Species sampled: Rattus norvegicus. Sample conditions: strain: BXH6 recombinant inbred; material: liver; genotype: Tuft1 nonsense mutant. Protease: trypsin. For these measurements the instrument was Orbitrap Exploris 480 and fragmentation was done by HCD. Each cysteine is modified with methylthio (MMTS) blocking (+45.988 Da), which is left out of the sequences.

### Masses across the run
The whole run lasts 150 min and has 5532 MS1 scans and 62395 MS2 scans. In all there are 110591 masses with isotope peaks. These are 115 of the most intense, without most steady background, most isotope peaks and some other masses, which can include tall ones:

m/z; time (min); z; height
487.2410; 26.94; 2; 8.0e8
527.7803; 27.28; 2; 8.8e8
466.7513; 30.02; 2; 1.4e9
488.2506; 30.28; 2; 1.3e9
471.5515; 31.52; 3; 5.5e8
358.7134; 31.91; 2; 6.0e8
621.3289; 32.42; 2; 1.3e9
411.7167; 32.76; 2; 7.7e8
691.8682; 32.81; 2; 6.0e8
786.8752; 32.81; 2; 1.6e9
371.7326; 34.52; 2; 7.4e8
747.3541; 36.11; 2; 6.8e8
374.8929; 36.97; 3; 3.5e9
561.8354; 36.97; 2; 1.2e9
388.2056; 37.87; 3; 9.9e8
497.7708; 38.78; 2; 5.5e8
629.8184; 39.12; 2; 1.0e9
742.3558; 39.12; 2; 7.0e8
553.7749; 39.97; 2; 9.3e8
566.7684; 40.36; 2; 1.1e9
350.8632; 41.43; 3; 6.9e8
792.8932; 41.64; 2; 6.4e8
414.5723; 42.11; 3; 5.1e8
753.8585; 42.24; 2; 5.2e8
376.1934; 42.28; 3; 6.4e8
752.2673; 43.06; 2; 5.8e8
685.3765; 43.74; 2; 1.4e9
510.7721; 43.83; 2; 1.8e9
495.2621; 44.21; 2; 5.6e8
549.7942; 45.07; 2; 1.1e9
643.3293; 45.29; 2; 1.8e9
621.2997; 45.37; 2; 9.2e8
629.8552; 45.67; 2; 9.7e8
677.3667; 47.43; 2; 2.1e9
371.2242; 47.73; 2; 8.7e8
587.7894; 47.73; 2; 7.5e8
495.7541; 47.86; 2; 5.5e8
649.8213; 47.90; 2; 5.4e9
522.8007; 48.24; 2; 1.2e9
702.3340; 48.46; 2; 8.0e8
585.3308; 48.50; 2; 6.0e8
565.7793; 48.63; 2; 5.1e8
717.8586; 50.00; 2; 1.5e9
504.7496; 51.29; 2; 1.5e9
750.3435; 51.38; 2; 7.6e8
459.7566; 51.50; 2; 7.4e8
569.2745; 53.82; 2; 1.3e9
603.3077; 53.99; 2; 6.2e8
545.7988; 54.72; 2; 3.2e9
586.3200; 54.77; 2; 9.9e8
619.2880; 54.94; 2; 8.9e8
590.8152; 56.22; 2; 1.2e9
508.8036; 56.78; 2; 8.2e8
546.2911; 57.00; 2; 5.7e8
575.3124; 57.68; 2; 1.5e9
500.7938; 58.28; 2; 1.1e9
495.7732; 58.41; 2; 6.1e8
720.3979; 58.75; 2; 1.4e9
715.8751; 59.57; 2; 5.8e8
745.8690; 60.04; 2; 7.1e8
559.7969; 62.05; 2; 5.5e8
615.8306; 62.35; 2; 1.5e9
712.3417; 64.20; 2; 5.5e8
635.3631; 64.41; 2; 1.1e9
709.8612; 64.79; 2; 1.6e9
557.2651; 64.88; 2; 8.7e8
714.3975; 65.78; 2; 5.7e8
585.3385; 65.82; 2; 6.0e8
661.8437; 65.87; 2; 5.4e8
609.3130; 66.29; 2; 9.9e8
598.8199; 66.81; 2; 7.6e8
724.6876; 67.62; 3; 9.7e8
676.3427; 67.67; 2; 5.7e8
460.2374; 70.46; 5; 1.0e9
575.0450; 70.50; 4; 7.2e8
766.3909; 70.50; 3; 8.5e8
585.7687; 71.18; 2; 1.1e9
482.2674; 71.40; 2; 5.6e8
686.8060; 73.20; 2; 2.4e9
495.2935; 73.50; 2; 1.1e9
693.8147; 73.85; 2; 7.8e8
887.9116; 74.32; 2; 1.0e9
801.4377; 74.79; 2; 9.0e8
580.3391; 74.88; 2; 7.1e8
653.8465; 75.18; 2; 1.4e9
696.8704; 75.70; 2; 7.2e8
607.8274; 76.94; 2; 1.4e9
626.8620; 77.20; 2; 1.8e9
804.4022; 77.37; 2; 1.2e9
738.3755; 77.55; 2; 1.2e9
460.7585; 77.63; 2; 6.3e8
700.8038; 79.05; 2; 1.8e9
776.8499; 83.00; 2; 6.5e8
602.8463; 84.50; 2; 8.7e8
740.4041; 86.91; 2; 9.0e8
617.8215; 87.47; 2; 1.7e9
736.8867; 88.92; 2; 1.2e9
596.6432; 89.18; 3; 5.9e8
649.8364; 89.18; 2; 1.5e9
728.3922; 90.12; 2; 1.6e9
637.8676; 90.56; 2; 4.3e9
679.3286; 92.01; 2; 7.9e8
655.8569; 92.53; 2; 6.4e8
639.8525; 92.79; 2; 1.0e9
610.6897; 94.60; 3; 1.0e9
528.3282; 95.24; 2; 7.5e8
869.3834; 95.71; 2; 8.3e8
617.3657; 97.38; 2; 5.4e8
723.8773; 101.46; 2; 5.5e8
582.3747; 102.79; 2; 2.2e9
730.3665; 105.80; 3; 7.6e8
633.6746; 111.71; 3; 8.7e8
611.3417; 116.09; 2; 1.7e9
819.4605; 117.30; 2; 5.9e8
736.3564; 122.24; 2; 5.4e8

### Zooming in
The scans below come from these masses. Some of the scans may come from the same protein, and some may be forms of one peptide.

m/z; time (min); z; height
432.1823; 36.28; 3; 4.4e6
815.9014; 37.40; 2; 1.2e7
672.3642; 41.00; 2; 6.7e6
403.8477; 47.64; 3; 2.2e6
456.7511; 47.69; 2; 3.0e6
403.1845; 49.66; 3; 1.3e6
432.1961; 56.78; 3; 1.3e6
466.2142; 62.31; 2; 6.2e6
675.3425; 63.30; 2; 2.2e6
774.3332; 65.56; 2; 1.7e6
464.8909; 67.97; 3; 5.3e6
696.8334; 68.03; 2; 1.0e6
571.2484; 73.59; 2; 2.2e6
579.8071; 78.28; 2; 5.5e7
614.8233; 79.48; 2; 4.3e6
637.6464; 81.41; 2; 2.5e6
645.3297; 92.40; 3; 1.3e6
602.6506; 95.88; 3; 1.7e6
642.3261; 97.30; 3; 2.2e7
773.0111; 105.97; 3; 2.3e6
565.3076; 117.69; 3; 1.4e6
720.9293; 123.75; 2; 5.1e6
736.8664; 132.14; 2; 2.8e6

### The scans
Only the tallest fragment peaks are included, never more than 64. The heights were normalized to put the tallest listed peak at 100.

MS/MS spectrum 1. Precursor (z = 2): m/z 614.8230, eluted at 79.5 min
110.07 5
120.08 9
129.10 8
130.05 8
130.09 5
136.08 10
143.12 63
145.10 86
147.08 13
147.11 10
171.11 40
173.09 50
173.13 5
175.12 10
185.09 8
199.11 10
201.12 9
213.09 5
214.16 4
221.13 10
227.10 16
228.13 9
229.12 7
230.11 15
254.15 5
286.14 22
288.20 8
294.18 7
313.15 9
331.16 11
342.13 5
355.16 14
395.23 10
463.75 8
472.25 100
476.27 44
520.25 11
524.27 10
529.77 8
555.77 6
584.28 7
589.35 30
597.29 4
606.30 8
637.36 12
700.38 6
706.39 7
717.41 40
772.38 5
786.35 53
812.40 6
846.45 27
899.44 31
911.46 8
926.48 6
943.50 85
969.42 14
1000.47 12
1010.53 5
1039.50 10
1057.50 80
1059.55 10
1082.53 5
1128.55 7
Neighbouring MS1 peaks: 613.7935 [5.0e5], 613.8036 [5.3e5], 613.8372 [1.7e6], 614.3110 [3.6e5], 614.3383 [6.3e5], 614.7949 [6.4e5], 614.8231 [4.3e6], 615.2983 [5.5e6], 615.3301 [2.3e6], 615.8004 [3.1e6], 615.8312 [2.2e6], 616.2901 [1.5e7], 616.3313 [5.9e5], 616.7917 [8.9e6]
Possible peptides:
1) GLDPEQLGMLR, probability 99%
Source protein: Signal transducer and activator of transcription (Stat2, Q5XI26)
Peak annotations: 175.12 (y(1)) | 288.20 (y(2)) | 476.27 (y(4)) | 589.35 (y(5)) | 717.41 (y(6)) | 846.45 (y(7)) | 943.50 (y(8)) | 472.25 (y(8)²⁺) | 529.77 (y(9)²⁺) | 171.11 (b(2)) | 286.14 (b(3)) | 700.38 (y(6)-NH3) | 926.48 (y(8)-NH3) | 143.12 (a(2)) | 185.09 (DP-CO internal) | 199.11 (PE-CO internal) | 201.12 (LD-CO internal) | 213.09 (DP internal) | 227.10 (PE internal) | 229.12 (LD internal) | 342.13 (DPE internal) | 355.16 (PEQ internal)

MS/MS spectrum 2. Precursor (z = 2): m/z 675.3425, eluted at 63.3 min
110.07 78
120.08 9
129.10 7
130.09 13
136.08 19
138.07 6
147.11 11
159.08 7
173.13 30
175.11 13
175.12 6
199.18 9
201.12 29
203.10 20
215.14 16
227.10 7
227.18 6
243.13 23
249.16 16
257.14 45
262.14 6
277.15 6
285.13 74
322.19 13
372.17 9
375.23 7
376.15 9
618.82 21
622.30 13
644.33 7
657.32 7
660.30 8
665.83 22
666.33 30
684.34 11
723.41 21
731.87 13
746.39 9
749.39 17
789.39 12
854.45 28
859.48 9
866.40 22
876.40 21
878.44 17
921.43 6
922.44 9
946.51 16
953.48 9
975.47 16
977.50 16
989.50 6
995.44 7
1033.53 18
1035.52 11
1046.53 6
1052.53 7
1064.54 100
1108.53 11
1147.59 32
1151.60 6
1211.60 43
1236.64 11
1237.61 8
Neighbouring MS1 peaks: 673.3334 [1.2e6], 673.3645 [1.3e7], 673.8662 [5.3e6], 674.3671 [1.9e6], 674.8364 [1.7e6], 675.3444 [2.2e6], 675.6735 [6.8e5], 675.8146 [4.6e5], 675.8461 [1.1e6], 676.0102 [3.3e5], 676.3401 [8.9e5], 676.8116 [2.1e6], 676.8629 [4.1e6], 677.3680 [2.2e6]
Possible peptides:
1) TTNSSLEEIIDK, probability 98%
Source protein: Vacuolar protein sorting 13 homolog C (Vps13c, A0A8I5ZMR7)
Peak annotations: 147.11 (y(1)) | 262.14 (y(2)) | 375.23 (y(3)) | 746.39 (y(6)) | 859.48 (y(7)) | 946.51 (y(8)) | 1033.53 (y(9)) | 1147.59 (y(10)) | 203.10 (b(2)) | 975.47 (b(9)) | 129.10 (y(1)-H2O) | 130.09 (y(1)-NH3) | 175.11 (a(2)) | 666.33 (precursor-H2O²⁺)

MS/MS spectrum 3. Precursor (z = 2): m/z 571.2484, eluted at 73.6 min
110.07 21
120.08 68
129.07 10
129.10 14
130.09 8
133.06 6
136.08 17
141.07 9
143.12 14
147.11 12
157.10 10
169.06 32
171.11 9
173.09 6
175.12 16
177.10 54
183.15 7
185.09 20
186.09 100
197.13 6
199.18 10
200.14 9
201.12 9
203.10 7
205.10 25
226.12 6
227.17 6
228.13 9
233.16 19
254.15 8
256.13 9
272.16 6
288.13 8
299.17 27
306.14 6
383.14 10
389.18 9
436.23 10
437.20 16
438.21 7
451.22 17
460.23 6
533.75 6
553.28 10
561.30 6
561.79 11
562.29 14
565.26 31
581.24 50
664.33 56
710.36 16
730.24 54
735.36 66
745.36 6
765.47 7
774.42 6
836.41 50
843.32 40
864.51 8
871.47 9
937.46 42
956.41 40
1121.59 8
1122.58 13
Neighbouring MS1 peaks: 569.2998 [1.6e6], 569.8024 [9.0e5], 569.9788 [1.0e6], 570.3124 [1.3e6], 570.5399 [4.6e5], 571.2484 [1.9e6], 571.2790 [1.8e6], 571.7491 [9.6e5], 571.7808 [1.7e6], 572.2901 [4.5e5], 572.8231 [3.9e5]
Possible peptides:
1) GQLLCPTCSK, probability 99%
Source protein: LIM and cysteine-rich domains protein 1 (Lmcd1, Q6AYF2)
Peak annotations: 147.11 (y(1)) | 383.14 (y(3)) | 581.24 (y(5)) | 730.24 (y(6)) | 843.32 (y(7)) | 956.41 (y(8)) | 186.09 (b(2)) | 299.17 (b(3)) | 129.10 (y(1)-H2O) | 130.09 (y(1)-NH3) | 169.06 (b(2)-NH3)
Probable second peptide in the scan: GFTTAVQCLR [z=2] - 205.10 (b(2)) | 306.14 (b(3)) | 437.20 (y(3)) | 565.26 (y(4)) | 664.33 (y(5)) | 735.36 (y(6)) | 836.41 (y(7)) | 937.46 (y(8))

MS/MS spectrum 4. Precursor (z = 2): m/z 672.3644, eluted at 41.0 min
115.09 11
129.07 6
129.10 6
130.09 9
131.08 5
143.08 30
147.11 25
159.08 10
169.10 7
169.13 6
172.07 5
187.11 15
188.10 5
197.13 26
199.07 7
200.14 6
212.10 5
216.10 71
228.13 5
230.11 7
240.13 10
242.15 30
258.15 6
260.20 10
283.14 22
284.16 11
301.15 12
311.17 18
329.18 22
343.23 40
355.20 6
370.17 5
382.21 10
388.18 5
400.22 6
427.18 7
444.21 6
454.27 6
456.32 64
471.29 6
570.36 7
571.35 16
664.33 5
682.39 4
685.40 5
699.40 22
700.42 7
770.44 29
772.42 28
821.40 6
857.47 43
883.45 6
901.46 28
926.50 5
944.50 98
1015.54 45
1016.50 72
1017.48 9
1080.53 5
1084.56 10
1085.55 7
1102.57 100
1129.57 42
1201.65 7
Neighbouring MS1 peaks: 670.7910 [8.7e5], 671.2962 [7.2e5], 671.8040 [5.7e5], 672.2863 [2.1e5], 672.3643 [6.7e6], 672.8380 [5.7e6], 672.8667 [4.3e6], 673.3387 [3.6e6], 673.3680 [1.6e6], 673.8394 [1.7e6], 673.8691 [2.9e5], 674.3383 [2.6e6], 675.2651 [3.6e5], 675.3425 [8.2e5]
Possible peptides:
1) AAVSASSAQDPVLK, probability 99%
Source protein: Distal membrane arm assembly component 1 (Dmac1, A0ABK0L7U9)
Peak annotations: 147.11 (y(1)) | 260.20 (y(2)) | 456.32 (y(4)) | 571.35 (y(5)) | 699.40 (y(6)) | 770.44 (y(7)) | 857.47 (y(8)) | 944.50 (y(9)) | 1015.54 (y(10)) | 1102.57 (y(11)) | 1201.65 (y(12)) | 143.08 (b(2)) | 242.15 (b(3)) | 329.18 (b(4)) | 400.22 (b(5)) | 129.10 (y(1)-H2O) | 130.09 (y(1)-NH3) | 926.50 (y(9)-H2O) | 1084.56 (y(11)-H2O) | 1085.55 (y(11)-NH3) | 311.17 (b(4)-H2O) | 382.21 (b(5)-H2O) | 115.09 (a(2)) | 131.08 (SA-CO internal) | 159.08 (SA internal) | 169.10 (VS-H2O internal) | 169.13 (PV-CO internal) | 187.11 (VS internal) | 197.13 (PV internal) | 240.13 (AVS-H2O internal) | 258.15 (AVS internal)

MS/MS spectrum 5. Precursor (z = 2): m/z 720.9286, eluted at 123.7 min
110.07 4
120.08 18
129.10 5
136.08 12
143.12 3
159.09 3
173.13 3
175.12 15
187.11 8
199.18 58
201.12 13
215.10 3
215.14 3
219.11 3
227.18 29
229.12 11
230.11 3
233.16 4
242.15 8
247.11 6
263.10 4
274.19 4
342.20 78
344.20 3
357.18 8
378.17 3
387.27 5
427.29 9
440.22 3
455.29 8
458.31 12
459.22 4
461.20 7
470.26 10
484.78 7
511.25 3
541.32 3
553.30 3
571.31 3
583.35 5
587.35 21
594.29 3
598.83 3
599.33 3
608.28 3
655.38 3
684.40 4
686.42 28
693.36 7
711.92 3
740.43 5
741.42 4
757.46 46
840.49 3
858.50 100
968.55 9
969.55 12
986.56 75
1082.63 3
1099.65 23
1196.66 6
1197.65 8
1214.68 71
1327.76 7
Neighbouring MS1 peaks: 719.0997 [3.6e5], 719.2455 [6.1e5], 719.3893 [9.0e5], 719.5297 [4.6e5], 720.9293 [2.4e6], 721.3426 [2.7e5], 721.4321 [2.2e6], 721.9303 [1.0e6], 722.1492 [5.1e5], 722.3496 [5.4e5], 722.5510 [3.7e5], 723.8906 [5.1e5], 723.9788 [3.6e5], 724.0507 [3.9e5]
Possible peptides:
1) ILDLQTAVEALVR, probability 99%
Source protein: Signal transducer and activator of transcription (Stat2, Q5XI26)
Peak annotations: 175.12 (y(1)) | 274.19 (y(2)) | 387.27 (y(3)) | 458.31 (y(4)) | 587.35 (y(5)) | 686.42 (y(6)) | 757.46 (y(7)) | 858.50 (y(8)) | 986.56 (y(9)) | 1099.65 (y(10)) | 1214.68 (y(11)) | 1327.76 (y(12)) | 227.18 (b(2)) | 342.20 (b(3)) | 455.29 (b(4)) | 583.35 (b(5)) | 684.40 (b(6)) | 740.43 (y(7)-NH3) | 840.49 (y(8)-H2O) | 968.55 (y(9)-H2O) | 969.55 (y(9)-NH3) | 484.78 (y(9)-H2O²⁺) | 1082.63 (y(10)-NH3) | 541.32 (y(10)-H2O²⁺) | 1196.66 (y(11)-H2O) | 1197.65 (y(11)-NH3) | 598.83 (y(11)-H2O²⁺) | 655.38 (y(12)-H2O²⁺) | 199.18 (a(2)) | 427.29 (a(4)) | 711.92 (precursor-H2O²⁺) | 201.12 (LD-CO internal) | 229.12 (LD internal) | 230.11 (QT internal) | 242.15 (LQ internal) | 357.18 (DLQ internal) | 470.26 (LDLQ internal) | 599.33 (y(11)-H2O²⁺ isotope)

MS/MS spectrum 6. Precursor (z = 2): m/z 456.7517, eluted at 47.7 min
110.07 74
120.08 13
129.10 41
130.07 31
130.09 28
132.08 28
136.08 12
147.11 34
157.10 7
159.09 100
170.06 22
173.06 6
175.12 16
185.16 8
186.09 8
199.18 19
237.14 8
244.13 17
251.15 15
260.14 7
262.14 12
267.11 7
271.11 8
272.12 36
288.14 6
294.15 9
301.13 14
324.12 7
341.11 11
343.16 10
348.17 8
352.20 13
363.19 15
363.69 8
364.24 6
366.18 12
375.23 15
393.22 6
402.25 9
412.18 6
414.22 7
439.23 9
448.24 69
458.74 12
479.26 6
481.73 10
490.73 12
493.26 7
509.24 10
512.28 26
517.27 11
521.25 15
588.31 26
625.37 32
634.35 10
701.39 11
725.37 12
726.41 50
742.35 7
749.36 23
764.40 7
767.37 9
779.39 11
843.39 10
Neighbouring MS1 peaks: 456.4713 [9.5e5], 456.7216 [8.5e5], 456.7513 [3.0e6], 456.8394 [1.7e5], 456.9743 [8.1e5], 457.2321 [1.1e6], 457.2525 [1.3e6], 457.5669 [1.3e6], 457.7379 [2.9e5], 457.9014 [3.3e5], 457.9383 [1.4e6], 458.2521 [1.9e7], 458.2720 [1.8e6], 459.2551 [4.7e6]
Possible peptides:
1) WTLHLDK, probability 99%
Source protein: Receptor (chemosensory) transporter protein 4 (Rtp4, A0ABK0KWB4)
Peak annotations: 147.11 (y(1)) | 262.14 (y(2)) | 375.23 (y(3)) | 512.28 (y(4)) | 625.37 (y(5)) | 726.41 (y(6)) | 288.14 (b(2)) | 129.10 (y(1)-H2O) | 130.09 (y(1)-NH3) | 244.13 (y(2)-H2O) | 260.14 (a(2)) | 448.24 (precursor-NH3²⁺) | 251.15 (LH internal) | 352.20 (TLH internal) | 364.24 (LHL internal) | 366.18 (HLD internal) | 479.26 (LHLD internal) | 110.07 (imm. H) | 159.09 (imm. W)

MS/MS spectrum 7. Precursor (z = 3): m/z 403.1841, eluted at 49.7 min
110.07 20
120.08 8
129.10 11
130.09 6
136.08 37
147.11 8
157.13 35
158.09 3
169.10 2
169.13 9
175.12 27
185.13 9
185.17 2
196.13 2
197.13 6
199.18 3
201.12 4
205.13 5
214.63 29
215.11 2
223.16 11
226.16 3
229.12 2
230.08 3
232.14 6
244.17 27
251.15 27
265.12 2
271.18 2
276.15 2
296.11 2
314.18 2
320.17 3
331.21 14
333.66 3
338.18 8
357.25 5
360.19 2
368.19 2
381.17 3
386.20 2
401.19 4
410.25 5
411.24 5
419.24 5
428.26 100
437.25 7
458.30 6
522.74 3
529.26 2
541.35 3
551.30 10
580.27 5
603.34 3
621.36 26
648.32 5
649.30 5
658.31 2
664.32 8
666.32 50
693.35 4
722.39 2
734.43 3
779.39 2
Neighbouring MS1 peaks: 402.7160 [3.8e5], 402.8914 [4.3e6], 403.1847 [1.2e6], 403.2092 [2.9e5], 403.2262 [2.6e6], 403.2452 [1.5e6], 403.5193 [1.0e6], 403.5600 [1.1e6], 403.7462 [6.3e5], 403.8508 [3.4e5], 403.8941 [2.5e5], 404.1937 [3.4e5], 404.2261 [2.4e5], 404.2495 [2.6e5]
Possible peptides:
1) YGWHPATVCK, probability 90%
Source protein: Mothers against decapentaplegic homolog 3 (Smad3, P84025) (or a close relative)
Peak annotations: 147.11 (y(1)) | 296.11 (y(2)) | 664.32 (y(6)) | 401.19 (y(7)²⁺) | 522.74 (y(9)²⁺) | 129.10 (y(1)-H2O) | 130.09 (y(1)-NH3) | 110.07 (imm. H) | 136.08 (imm. Y)

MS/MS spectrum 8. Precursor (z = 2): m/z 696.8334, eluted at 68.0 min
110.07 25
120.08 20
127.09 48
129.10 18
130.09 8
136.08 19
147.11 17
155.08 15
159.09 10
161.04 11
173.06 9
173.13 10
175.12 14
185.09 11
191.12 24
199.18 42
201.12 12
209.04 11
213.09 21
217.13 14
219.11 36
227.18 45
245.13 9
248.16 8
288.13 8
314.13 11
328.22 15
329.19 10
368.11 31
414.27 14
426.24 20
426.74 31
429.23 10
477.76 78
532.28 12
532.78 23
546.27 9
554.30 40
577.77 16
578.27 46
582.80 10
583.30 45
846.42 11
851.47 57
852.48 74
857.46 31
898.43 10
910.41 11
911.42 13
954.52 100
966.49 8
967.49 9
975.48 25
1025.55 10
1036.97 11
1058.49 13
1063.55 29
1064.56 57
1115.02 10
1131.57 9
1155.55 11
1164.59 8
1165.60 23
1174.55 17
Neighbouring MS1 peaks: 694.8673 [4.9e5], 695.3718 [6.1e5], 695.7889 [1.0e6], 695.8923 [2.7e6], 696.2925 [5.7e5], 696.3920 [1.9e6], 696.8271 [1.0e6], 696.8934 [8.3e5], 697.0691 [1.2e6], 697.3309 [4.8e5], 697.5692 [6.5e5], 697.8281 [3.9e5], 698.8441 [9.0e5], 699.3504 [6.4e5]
Possible peptides:
1) AFCAPPAYLTHR, probability 90%
Source protein: NADH dehydrogenase [ubiquinone] 1 beta subcomplex subunit 9 (Ndufb9, B5DER0)
Peak annotations: 175.12 (y(1)) | 857.46 (y(7)) | 429.23 (y(7)²⁺) | 954.52 (y(8)) | 477.76 (y(8)²⁺) | 1025.55 (y(9)) | 1174.55 (y(10)) | 219.11 (b(2)) | 368.11 (b(3)) | 191.12 (a(2)) | 110.07 (imm. H) | 120.08 (imm. F) | 136.08 (imm. Y)
Probable second peptide in the scan: LITPDPSLPQPGR [z=2] - 227.18 (b(2)) | 328.22 (b(3)) | 554.30 (y(5)) | 851.47 (y(8)) | 1063.55 (y(10))

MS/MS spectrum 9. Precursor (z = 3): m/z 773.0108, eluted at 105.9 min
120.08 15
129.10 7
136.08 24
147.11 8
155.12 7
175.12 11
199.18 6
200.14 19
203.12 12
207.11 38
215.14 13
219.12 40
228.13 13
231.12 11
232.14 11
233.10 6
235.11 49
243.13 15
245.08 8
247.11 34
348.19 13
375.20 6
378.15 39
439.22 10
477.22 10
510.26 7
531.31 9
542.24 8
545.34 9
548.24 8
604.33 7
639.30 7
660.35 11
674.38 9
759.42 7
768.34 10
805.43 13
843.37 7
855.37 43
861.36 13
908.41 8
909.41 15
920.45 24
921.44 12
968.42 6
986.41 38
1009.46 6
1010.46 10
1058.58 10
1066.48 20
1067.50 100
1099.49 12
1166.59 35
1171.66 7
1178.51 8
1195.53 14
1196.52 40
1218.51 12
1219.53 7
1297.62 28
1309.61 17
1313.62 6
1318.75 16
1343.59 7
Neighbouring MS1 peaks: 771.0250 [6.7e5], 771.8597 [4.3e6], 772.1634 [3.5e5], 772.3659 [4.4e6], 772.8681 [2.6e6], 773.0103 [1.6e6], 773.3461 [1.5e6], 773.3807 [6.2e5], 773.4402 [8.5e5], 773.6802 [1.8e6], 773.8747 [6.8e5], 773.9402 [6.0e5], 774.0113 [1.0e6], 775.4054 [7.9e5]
Possible peptides:
1) MTLSDPSELDELMSEEAYEK, probability 99%
Source protein: Glycine cleavage system H protein, mitochondrial (Gcsh, Q5I0P2)
Peak annotations: 147.11 (y(1)) | 439.22 (y(3)) | 510.26 (y(4)) | 639.30 (y(5)) | 768.34 (y(6)) | 855.37 (y(7)) | 986.41 (y(8)) | 1099.49 (y(9)) | 233.10 (b(2)) | 548.24 (b(5)) | 861.36 (b(8)) | 1218.51 (b(11)) | 129.10 (y(1)-H2O) | 542.24 (PSELD internal) | 136.08 (imm. Y)
Probable second peptide in the scan: M(ox)VMVFDMEGLSLR [z=2] - 175.12 (y(1)) | 247.11 (b(2)) | 378.15 (b(3)) | 545.34 (y(5)) | 674.38 (y(6)) | 805.43 (y(7)) | 920.45 (y(8)) | 1166.59 (y(10)) | 1297.62 (y(11))

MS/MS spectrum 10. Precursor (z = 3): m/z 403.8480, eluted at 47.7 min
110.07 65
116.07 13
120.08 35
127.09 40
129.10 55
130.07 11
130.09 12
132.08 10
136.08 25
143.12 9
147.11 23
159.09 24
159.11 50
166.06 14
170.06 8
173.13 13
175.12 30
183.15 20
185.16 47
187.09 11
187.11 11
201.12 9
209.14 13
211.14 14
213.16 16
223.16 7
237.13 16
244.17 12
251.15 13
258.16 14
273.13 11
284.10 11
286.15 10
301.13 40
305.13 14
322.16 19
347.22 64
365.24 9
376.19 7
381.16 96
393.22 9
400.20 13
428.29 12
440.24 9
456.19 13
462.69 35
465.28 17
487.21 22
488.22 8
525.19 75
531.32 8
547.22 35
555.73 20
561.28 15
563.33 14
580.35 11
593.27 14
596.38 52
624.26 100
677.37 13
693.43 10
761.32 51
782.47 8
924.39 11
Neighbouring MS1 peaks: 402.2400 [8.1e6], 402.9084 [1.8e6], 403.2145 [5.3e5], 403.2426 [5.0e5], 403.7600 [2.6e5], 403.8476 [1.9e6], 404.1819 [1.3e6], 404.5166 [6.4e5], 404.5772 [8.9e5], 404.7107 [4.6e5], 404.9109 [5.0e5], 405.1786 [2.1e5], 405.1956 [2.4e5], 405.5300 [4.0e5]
Possible peptides:
1) VWYHVCSNR, probability 99%
Source protein: ATP-dependent RNA helicase DDX1 (Ddx1, Q641Y8)
Peak annotations: 175.12 (y(1)) | 376.19 (y(3)) | 525.19 (y(4)) | 624.26 (y(5)) | 761.32 (y(6)) | 381.16 (y(6)²⁺) | 924.39 (y(7)) | 462.69 (y(7)²⁺) | 555.73 (y(8)²⁺) | 286.15 (b(2)) | 547.22 (y(8)-NH3²⁺) | 258.16 (a(2)) | 209.14 (HV-CO internal) | 237.13 (HV internal) | 273.13 (YH-CO internal) | 301.13 (YH internal) | 400.20 (YHV internal) | 487.21 (WYH internal) | 110.07 (imm. H) | 136.08 (imm. Y) | 159.09 (imm. W)

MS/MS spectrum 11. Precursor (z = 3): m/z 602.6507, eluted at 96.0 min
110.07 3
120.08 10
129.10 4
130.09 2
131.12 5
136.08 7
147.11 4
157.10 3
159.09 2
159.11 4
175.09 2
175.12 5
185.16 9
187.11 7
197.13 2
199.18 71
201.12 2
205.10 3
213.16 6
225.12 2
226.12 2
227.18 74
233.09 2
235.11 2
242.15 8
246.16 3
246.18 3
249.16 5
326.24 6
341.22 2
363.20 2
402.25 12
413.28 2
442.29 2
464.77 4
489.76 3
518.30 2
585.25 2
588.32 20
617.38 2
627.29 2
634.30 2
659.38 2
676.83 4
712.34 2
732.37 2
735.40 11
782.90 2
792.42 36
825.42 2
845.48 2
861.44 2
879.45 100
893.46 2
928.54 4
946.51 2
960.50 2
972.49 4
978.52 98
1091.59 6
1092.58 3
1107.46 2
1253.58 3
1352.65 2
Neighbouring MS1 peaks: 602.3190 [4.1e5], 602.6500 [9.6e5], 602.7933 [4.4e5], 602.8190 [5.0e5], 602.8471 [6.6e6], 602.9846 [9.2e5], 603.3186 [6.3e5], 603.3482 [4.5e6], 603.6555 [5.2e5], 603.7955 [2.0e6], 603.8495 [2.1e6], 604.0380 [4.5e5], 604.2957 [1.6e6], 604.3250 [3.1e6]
Possible peptides:
1) LQVIVCSATLHSFDVK, probability 90%
Source protein: ATP-dependent RNA helicase DDX1 (Ddx1, Q641Y8)
Peak annotations: 147.11 (y(1)) | 246.18 (y(2)) | 732.37 (y(6)) | 946.51 (y(8)) | 1253.58 (y(11)) | 627.29 (y(11)²⁺) | 1352.65 (y(12)) | 676.83 (y(12)²⁺) | 782.90 (y(14)²⁺) | 242.15 (b(2)) | 341.22 (b(3)) | 129.10 (y(1)-H2O) | 130.09 (y(1)-NH3) | 225.12 (b(2)-NH3) | 110.07 (imm. H) | 120.08 (imm. F)
Probable second peptide in the scan: LLVSGFWGVAR [z=2] - 175.12 (y(1)) | 227.18 (b(2)) | 246.16 (y(2)) | 326.24 (b(3)) | 402.25 (y(4)) | 413.28 (b(4)) | 588.32 (y(5)) | 735.40 (y(6)) | 792.42 (y(7)) | 879.45 (y(8)) | 978.52 (y(9))

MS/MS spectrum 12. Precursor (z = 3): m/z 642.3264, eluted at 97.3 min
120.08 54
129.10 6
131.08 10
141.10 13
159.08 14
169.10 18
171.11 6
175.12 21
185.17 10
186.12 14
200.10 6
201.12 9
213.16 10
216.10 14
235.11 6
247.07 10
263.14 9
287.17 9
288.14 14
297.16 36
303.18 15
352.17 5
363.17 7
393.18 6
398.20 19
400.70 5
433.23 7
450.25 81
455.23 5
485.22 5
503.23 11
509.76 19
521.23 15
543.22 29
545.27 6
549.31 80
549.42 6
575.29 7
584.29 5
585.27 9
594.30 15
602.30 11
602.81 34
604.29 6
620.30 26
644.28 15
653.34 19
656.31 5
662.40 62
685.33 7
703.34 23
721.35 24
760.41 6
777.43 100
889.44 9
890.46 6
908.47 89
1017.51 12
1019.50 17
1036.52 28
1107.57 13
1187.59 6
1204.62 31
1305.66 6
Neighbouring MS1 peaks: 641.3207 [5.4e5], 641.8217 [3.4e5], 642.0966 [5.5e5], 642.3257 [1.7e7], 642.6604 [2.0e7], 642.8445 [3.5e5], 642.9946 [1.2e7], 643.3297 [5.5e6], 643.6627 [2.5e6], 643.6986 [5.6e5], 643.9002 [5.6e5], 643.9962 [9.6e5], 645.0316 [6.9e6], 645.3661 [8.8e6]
Possible peptides:
1) ASFSQVTPAQMDLVFQR, probability 99%
Source protein: Kynurenine/alpha-aminoadipate aminotransferase, mitochondrial (Aadat, Q64602)
Peak annotations: 175.12 (y(1)) | 303.18 (y(2)) | 450.25 (y(3)) | 549.31 (y(4)) | 662.40 (y(5)) | 777.43 (y(6)) | 908.47 (y(7)) | 1036.52 (y(8)) | 1107.57 (y(9)) | 1204.62 (y(10)) | 602.81 (y(10)²⁺) | 1305.66 (y(11)) | 653.34 (y(11)²⁺) | 159.08 (b(2)) | 393.18 (b(4)) | 521.23 (b(5)) | 620.30 (b(6)) | 721.35 (b(7)) | 889.44 (b(9)) | 1017.51 (b(10)) | 890.46 (y(7)-H2O) | 1019.50 (y(8)-NH3) | 509.76 (y(8)-H2O²⁺) | 1187.59 (y(10)-NH3) | 594.30 (y(10)-NH3²⁺) | 288.14 (b(3)-H2O) | 503.23 (b(5)-H2O) | 602.30 (b(6)-H2O) | 703.34 (b(7)-H2O) | 131.08 (a(2)) | 141.10 (PA-CO internal) | 169.10 (PA internal) | 185.17 (LV-CO internal) | 200.10 (AQ internal) | 201.12 (VT internal) | 213.16 (LV internal) | 216.10 (SQ internal) | 235.11 (SF internal) | 247.07 (MD internal) | 297.16 (PAQ internal) | 363.17 (FSQ internal) | 398.20 (TPAQ internal) | 543.22 (PAQMD internal) | 656.31 (PAQMDL internal) | 120.08 (imm. F)

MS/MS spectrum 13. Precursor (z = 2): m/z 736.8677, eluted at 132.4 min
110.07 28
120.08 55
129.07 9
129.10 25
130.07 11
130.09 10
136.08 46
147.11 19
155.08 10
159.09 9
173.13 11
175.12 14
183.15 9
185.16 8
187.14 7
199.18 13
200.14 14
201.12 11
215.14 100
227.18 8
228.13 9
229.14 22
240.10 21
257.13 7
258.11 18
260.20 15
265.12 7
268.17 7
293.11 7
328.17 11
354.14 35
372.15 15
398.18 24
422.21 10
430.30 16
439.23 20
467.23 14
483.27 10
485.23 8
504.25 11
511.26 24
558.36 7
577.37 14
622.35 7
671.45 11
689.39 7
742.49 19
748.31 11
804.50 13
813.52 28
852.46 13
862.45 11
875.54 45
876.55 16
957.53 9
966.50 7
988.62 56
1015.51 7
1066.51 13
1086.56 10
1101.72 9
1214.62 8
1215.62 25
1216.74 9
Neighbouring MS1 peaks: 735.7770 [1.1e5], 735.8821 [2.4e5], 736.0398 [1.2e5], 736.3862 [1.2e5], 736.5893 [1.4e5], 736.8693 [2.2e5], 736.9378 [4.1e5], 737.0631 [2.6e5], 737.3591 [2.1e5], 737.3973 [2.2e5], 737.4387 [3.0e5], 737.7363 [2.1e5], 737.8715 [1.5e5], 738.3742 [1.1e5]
Possible peptides: not identified
Several fragments fit a peptide of similar m/z: EQNILAQVFGILK [z=2] - 147.11 (y(1)) | 258.11 (b(2)) | 260.20 (y(2)) | 372.15 (b(3)) | 430.30 (y(4)) | 485.23 (b(4)) | 577.37 (y(5)) | 875.54 (y(8)) | 988.62 (y(9))

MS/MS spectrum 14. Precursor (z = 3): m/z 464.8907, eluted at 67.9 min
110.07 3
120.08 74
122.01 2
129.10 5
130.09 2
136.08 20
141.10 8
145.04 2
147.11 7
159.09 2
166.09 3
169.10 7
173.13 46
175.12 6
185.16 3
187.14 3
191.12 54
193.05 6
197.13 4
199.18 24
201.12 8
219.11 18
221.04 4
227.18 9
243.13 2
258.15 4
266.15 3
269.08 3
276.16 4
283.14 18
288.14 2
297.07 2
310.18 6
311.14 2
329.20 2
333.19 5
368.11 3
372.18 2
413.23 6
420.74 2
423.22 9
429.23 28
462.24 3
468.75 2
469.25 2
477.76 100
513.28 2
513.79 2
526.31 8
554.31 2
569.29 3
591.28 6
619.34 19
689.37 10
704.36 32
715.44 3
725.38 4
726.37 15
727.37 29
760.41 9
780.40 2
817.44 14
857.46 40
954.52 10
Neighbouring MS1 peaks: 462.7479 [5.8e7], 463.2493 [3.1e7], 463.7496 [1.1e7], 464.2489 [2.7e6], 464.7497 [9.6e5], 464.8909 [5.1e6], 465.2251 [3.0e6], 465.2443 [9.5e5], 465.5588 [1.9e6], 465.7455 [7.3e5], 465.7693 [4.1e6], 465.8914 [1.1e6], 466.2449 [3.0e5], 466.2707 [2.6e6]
The same neutral mass as scan 8, in a different charge state and at about the same time. Recurring here: that scan's b(2), b(3), y(1), y(7), y(7)²⁺, y(8) and y(8)²⁺.
Possible peptides:
1) AFCAPPAYLTHR, probability 99%
Source protein: NADH dehydrogenase [ubiquinone] 1 beta subcomplex subunit 9 (Ndufb9, B5DER0)
Peak annotations: 175.12 (y(1)) | 413.23 (y(3)) | 526.31 (y(4)) | 689.37 (y(5)) | 760.41 (y(6)) | 857.46 (y(7)) | 429.23 (y(7)²⁺) | 954.52 (y(8)) | 477.76 (y(8)²⁺) | 513.28 (y(9)²⁺) | 219.11 (b(2)) | 368.11 (b(3)) | 468.75 (y(8)-H2O²⁺) | 469.25 (y(8)-NH3²⁺) | 191.12 (a(2)) | 141.10 (AP-CO internal) | 169.10 (AP internal) | 193.05 (CA-CO internal) | 221.04 (CA internal) | 266.15 (APP internal) | 269.08 (FC-CO internal) | 297.07 (FC internal) | 110.07 (imm. H) | 120.08 (imm. F) | 136.08 (imm. Y) | 513.79 (y(9)²⁺ isotope)

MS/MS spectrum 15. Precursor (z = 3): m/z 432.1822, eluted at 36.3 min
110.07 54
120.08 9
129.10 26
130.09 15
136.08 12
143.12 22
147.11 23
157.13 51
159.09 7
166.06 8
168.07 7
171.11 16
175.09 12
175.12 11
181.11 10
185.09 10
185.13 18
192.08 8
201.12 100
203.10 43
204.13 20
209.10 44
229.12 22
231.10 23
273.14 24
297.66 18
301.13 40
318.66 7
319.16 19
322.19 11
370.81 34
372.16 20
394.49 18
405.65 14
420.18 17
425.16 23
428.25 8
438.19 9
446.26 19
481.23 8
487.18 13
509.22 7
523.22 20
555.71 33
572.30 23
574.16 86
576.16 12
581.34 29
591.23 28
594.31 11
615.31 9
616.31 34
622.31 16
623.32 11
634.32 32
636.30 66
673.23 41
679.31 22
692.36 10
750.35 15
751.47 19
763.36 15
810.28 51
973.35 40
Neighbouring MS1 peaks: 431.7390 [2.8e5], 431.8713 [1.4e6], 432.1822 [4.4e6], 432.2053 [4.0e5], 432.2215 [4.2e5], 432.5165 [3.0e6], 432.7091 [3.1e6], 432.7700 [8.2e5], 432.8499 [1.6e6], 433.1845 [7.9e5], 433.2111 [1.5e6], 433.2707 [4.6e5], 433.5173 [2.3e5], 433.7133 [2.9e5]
Possible peptides:
1) LAHYHVCCTR, probability 99%
Source protein: Bifunctional UDP-N-acetylglucosamine 2-epimerase/N-acetylmannosamine kinase (Gne, O35826)
Peak annotations: 175.12 (y(1)) | 425.16 (y(3)) | 574.16 (y(4)) | 673.23 (y(5)) | 810.28 (y(6)) | 405.65 (y(6)²⁺) | 973.35 (y(7)) | 487.18 (y(7)²⁺) | 555.71 (y(8)²⁺) | 370.81 (y(8)³⁺) | 591.23 (y(9)²⁺) | 394.49 (y(9)³⁺) | 185.13 (b(2)) | 322.19 (b(3)) | 622.31 (b(5)) | 157.13 (a(2)) | 594.31 (a(5)) | 372.16 (AHY internal) | 438.19 (HYH internal) | 509.22 (AHYH internal) | 110.07 (imm. H) | 136.08 (imm. Y)

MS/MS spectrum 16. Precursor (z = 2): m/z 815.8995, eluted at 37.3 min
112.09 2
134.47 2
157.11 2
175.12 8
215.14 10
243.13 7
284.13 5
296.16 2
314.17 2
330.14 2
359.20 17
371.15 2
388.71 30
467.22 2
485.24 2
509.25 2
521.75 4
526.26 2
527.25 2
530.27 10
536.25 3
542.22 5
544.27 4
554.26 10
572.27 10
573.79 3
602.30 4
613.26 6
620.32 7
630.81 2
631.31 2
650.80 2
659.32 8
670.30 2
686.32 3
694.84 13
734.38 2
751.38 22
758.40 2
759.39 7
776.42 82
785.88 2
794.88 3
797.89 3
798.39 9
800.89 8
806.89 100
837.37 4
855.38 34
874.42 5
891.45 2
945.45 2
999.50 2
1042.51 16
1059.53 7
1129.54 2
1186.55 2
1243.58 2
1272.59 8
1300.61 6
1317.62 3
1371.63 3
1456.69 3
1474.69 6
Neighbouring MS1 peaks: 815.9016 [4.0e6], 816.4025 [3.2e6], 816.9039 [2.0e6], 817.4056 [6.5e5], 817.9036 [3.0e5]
Possible peptides:
1) ELAGGGSPADGGFRPSR, probability 99%
Source protein: NAD kinase 2, mitochondrial (Nadk2, Q1HCL7)
Peak annotations: 175.12 (y(1)) | 359.20 (y(3)) | 776.42 (y(7)) | 891.45 (y(8)) | 1059.53 (y(10)) | 530.27 (y(10)²⁺) | 573.79 (y(11)²⁺) | 602.30 (y(12)²⁺) | 630.81 (y(13)²⁺) | 1317.62 (y(14)) | 659.32 (y(14)²⁺) | 694.84 (y(15)²⁺) | 751.38 (y(16)²⁺) | 243.13 (b(2)) | 314.17 (b(3)) | 485.24 (b(6)) | 572.27 (b(7)) | 855.38 (b(10)) | 1272.59 (b(14)) | 1456.69 (b(16)) | 157.11 (y(1)-H2O) | 758.40 (y(7)-H2O) | 759.39 (y(7)-NH3) | 874.42 (y(8)-NH3) | 945.45 (y(9)-NH3) | 1042.51 (y(10)-NH3) | 521.75 (y(10)-NH3²⁺) | 1129.54 (y(11)-NH3) | 1186.55 (y(12)-NH3) | 1243.58 (y(13)-NH3) | 1300.61 (y(14)-NH3) | 650.80 (y(14)-NH3²⁺) | 1371.63 (y(15)-NH3) | 686.32 (y(15)-NH3²⁺) | 296.16 (b(3)-H2O) | 467.22 (b(6)-H2O) | 554.26 (b(7)-H2O) | 837.37 (b(10)-H2O) | 215.14 (a(2)) | 544.27 (a(7)) | 806.89 (precursor-H2O²⁺) | 284.13 (PAD internal) | 371.15 (SPAD internal) | 112.09 (imm. R-NH3) | 631.31 (y(13)²⁺ isotope)

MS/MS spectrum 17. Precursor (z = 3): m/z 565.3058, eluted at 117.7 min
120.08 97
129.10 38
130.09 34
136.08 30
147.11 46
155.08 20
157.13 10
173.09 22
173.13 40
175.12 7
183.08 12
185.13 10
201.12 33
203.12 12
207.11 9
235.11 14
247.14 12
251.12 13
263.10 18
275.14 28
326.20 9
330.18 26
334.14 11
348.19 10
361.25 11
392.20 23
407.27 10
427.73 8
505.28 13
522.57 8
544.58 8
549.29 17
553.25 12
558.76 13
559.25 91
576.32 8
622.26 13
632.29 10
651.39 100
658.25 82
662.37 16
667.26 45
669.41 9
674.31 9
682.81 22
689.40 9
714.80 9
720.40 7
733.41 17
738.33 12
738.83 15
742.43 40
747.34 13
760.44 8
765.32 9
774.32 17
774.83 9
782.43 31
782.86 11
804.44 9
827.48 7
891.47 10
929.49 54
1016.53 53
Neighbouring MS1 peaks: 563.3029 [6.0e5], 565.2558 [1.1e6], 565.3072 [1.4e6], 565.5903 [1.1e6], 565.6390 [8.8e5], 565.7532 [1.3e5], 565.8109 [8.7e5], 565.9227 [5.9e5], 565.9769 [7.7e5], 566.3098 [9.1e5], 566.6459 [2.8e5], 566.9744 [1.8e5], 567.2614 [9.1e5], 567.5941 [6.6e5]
Possible peptides:
1) FDALALATSAALM(ox)NIR, probability 99%
Source protein: Bifunctional UDP-N-acetylglucosamine 2-epimerase/N-acetylmannosamine kinase (Gne, O35826)
Peak annotations: 175.12 (y(1)) | 549.29 (y(4)) | 662.37 (y(5)) | 733.41 (y(6)) | 804.44 (y(7)) | 891.47 (y(8)) | 263.10 (b(2)) | 334.14 (b(3)) | 669.41 (y(6)-CH4SO) | 827.48 (y(8)-CH4SO) | 235.11 (a(2)) | 120.08 (imm. F)

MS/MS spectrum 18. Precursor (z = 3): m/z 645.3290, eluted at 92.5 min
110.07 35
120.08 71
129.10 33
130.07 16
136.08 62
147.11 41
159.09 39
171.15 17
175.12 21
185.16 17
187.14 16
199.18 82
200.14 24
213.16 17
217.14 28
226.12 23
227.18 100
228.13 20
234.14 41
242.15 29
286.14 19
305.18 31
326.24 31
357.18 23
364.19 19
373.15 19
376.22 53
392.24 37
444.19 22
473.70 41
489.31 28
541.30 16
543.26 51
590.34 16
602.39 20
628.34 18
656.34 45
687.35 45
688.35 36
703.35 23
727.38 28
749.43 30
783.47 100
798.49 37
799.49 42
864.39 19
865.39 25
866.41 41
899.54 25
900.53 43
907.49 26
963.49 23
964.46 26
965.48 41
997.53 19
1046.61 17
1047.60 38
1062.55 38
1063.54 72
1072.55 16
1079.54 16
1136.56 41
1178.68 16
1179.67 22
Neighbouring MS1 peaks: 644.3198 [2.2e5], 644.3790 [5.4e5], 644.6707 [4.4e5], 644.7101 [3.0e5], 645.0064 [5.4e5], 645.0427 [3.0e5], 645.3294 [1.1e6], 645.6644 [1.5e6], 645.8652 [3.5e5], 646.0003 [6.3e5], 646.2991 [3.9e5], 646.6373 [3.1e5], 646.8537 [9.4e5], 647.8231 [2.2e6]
Possible peptides:
1) WADAVIAAGGDGTM(ox)LLAASK, probability 99%
Source protein: NAD kinase 2, mitochondrial (Nadk2, Q1HCL7)
Peak annotations: 147.11 (y(1)) | 234.14 (y(2)) | 305.18 (y(3)) | 376.22 (y(4)) | 489.31 (y(5)) | 602.39 (y(6)) | 749.43 (y(7)) | 907.49 (y(9)) | 1079.54 (y(11)) | 1136.56 (y(12)) | 373.15 (b(3)) | 444.19 (b(4)) | 543.26 (b(5)) | 656.34 (b(6)) | 727.38 (b(7)) | 129.10 (y(1)-H2O) | 687.35 (y(15)-H2O²⁺) | 286.14 (DAV internal) | 357.18 (ADAV internal) | 159.09 (imm. W)

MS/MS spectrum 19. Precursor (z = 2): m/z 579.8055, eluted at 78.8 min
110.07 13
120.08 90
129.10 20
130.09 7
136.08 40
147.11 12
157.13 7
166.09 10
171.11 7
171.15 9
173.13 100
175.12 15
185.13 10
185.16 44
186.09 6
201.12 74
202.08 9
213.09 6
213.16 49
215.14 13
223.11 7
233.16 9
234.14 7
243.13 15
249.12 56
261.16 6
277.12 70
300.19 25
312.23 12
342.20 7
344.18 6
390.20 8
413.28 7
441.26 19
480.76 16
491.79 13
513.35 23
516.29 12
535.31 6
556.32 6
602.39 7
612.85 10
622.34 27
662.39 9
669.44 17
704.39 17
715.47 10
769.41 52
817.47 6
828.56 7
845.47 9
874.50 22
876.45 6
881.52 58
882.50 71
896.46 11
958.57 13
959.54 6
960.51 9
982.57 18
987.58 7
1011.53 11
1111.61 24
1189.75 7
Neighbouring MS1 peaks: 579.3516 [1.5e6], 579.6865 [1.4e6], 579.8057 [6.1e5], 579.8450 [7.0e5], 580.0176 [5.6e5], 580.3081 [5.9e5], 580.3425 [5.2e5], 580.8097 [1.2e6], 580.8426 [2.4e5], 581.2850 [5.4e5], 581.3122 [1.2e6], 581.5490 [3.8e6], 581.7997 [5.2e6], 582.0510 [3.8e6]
Possible peptides:
1) FEIFSTSISK, probability 99%
Source protein: UDP-glucuronosyltransferase 2B2 (Ugt2b, P08541)
Peak annotations: 147.11 (y(1)) | 234.14 (y(2)) | 535.31 (y(5)) | 622.34 (y(6)) | 769.41 (y(7)) | 1011.53 (y(9)) | 277.12 (b(2)) | 390.20 (b(3)) | 129.10 (y(1)-H2O) | 130.09 (y(1)-NH3) | 249.12 (a(2)) | 120.08 (imm. F)
Probable second peptide in the scan: TVVIVIETPDGVPIKR [z=3] - 175.12 (y(1)) | 201.12 (b(2)) | 300.19 (b(3)) | 413.28 (b(4)) | 513.35 (y(4)) | 669.44 (y(6)) | 881.52 (y(8)) | 982.57 (y(9)) | 1111.61 (y(10))

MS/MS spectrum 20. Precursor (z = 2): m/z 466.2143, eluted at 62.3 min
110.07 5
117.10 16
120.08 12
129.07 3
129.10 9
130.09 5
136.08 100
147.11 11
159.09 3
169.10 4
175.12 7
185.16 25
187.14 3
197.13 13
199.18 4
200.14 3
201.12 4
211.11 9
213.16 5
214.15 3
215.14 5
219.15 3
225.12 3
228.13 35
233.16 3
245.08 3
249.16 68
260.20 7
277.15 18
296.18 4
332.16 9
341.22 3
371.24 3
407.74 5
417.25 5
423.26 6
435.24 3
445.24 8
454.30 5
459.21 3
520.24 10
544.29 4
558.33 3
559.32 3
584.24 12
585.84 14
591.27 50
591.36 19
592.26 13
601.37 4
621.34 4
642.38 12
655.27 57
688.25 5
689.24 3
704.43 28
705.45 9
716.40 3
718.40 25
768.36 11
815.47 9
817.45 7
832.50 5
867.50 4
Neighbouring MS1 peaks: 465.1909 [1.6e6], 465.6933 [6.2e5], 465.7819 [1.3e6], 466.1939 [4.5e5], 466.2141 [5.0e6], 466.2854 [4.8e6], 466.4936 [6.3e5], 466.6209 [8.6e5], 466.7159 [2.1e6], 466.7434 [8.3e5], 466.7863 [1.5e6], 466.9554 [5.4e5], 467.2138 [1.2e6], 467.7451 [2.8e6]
Possible peptides:
1) YLACLM(ox)R, probability 99%
Source protein: NADH dehydrogenase [ubiquinone] 1 beta subcomplex subunit 9 (Ndufb9, B5DER0)
Peak annotations: 175.12 (y(1)) | 435.24 (y(3)) | 584.24 (y(4)) | 655.27 (y(5)) | 768.36 (y(6)) | 277.15 (b(2)) | 371.24 (y(3)-CH4SO) | 520.24 (y(4)-CH4SO) | 591.27 (y(5)-CH4SO) | 592.26 (b(5)-H2O) | 249.16 (a(2)) | 136.08 (imm. Y)

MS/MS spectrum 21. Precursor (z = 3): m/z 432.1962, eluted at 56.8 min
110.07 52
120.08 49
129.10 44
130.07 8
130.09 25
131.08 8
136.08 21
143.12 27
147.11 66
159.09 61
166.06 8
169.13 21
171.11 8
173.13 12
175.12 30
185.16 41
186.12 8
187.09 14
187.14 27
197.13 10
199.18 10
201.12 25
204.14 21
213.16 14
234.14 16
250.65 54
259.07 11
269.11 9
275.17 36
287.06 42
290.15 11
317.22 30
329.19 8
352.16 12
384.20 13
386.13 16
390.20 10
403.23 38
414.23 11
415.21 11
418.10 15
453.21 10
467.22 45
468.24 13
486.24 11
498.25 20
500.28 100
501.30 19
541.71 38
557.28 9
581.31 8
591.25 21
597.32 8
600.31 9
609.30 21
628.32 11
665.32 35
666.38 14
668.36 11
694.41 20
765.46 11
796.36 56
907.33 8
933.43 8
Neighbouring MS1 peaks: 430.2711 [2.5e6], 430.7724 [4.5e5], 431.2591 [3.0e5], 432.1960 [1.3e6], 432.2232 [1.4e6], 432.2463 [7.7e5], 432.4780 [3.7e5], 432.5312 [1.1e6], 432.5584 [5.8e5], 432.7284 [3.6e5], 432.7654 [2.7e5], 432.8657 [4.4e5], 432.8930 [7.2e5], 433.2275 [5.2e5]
Possible peptides:
1) IVCHMFQDAGK, probability 99%
Source protein: Receptor (chemosensory) transporter protein 4 (Rtp4, A0ABK0KWB4)
Peak annotations: 147.11 (y(1)) | 204.14 (y(2)) | 275.17 (y(3)) | 390.20 (y(4)) | 665.32 (y(6)) | 796.36 (y(7)) | 933.43 (y(8)) | 467.22 (y(8)²⁺) | 541.71 (y(9)²⁺) | 591.25 (y(10)²⁺) | 213.16 (b(2)) | 129.10 (y(1)-H2O) | 130.09 (y(1)-NH3) | 186.12 (y(2)-H2O) | 187.09 (y(4)-NH3²⁺) | 185.16 (a(2)) | 386.13 (VCH internal) | 418.10 (CHM internal) | 110.07 (imm. H) | 120.08 (imm. F)
Probable second peptide in the scan: VDHTVGWPLDR [z=3] - 175.12 (y(1)) | 290.15 (y(2)) | 352.16 (b(3)) | 403.23 (y(3)) | 453.21 (b(4)) | 500.28 (y(4)) | 609.30 (b(6))

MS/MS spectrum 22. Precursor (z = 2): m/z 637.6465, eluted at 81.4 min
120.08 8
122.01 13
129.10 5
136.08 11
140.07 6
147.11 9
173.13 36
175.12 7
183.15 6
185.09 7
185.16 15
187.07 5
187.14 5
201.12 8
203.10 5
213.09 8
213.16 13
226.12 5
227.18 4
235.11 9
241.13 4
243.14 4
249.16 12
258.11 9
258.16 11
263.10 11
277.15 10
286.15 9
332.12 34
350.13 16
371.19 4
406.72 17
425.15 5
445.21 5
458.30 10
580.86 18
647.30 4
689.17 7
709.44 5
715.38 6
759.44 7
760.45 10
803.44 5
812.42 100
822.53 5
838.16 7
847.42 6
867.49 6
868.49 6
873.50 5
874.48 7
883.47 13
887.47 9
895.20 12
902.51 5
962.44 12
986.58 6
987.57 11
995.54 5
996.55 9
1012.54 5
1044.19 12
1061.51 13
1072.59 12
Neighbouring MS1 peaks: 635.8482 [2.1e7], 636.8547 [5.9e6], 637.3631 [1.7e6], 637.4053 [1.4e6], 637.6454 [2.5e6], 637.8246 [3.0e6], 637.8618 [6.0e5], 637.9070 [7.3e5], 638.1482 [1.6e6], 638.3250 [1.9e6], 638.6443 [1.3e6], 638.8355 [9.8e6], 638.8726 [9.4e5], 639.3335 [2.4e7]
Possible peptides:
1) ETCGCCDCEK, probability 90%
Source protein: Collagen alpha-2(VI) chain (Col6a2, A6JKC0)
Peak annotations: 147.11 (y(1)) | 425.15 (y(3)) | 689.17 (y(5)) | 838.16 (y(6)) | 895.20 (y(7)) | 1044.19 (y(8)) | 129.10 (y(1)-H2O) | 213.09 (b(2)-H2O) | 203.10 (a(2))
Probable second peptide in the scan: DFSIPGVSPAER [z=2] - 175.12 (y(1)) | 263.10 (b(2)) | 350.13 (b(3)) | 715.38 (y(7)) | 812.42 (y(8)) | 1012.54 (y(10))

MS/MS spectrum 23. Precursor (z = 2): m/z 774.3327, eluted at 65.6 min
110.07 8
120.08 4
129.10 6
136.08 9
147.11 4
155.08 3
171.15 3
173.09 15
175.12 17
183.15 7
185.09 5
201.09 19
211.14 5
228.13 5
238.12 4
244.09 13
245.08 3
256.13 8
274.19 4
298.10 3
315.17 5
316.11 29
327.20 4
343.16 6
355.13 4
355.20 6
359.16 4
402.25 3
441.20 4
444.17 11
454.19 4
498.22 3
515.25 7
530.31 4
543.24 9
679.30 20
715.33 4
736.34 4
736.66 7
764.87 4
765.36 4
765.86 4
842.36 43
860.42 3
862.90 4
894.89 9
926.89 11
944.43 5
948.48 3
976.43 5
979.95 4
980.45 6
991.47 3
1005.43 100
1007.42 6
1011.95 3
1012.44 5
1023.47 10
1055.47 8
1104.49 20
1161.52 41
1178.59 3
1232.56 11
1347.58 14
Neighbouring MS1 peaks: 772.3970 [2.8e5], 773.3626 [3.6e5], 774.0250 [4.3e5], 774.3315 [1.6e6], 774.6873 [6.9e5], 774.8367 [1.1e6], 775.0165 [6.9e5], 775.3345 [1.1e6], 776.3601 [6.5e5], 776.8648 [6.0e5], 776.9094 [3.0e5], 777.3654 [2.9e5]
Possible peptides:
1) AEDAGVYYCQQVR, probability 99%
Source protein: Ig-like domain-containing protein (Igkv2-112l1, A0A0G2K066)
Peak annotations: 175.12 (y(1)) | 274.19 (y(2)) | 402.25 (y(3)) | 679.30 (y(5)) | 842.36 (y(6)) | 1005.43 (y(7)) | 1104.49 (y(8)) | 1161.52 (y(9)) | 1232.56 (y(10)) | 1347.58 (y(11)) | 201.09 (b(2)) | 316.11 (b(3)) | 444.17 (b(5)) | 543.24 (b(6)) | 298.10 (b(3)-H2O) | 173.09 (a(2)) | 515.25 (a(6)) | 228.13 (QV internal) | 244.09 (DAG internal) | 245.08 (ED internal) | 343.16 (DAGV internal) | 136.08 (imm. Y)

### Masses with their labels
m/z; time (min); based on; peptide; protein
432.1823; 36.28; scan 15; LAHYHVCCTR; Gne
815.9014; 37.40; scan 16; ELAGGGSPADGGFRPSR; Nadk2
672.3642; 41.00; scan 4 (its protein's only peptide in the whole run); AAVSASSAQDPVLK; Dmac1 (rests on one peptide)
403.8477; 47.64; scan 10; VWYHVCSNR; Ddx1
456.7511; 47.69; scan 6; WTLHLDK; Rtp4
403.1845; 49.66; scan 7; YGWHPATVCK; Smad3 (or a close relative)
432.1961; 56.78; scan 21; IVCHMFQDAGK; Rtp4
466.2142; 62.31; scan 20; YLACLM(ox)R; Ndufb9
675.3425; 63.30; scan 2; TTNSSLEEIIDK; Vps13c
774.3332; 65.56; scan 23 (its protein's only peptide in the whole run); AEDAGVYYCQQVR; Igkv2-112l1 (rests on one peptide)
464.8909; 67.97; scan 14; AFCAPPAYLTHR; Ndufb9
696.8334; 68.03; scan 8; AFCAPPAYLTHR; Ndufb9
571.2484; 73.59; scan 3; GQLLCPTCSK; Lmcd1
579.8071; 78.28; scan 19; FEIFSTSISK; Ugt2b
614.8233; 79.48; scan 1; GLDPEQLGMLR; Stat2
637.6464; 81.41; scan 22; ETCGCCDCEK; Col6a2
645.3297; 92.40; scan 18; WADAVIAAGGDGTM(ox)LLAASK; Nadk2
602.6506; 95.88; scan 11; LQVIVCSATLHSFDVK; Ddx1
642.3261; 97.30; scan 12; ASFSQVTPAQMDLVFQR; Aadat
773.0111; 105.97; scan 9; MTLSDPSELDELMSEEAYEK; Gcsh
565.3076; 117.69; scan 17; FDALALATSAALM(ox)NIR; Gne
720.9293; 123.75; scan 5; ILDLQTAVEALVR; Stat2
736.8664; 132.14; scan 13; unassigned; -

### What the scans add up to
- Scans 1 and 5: 2 peptides of Signal transducer and activator of transcription (Stat2, Q5XI26). These scans cover residues 149-161 and 511-521 of its 842 residues.
- Scans 6 and 21: 2 peptides of Receptor (chemosensory) transporter protein 4 (Rtp4, A0ABK0KWB4). These scans cover residues 27-33 and 71-81 of its 245 residues.
- Scans 8, 14 and 20: 2 peptides of NADH dehydrogenase [ubiquinone] 1 beta subcomplex subunit 9 (Ndufb9, B5DER0). These scans cover residues 2-13 and 39-45 of its 179 residues.
- Scans 10 and 11: 2 peptides of ATP-dependent RNA helicase DDX1 (Ddx1, Q641Y8). These scans cover residues 401-416 and 626-634 of its 740 residues.
- Scans 15 and 17: 2 peptides of Bifunctional UDP-N-acetylglucosamine 2-epimerase/N-acetylmannosamine kinase (Gne, O35826). These scans cover residues 114-129 and 153-162 of its 722 residues.
- Scans 16 and 18: 2 peptides of NAD kinase 2, mitochondrial (Nadk2, Q1HCL7). These scans cover residues 37-53 and 134-153 of its 425 residues.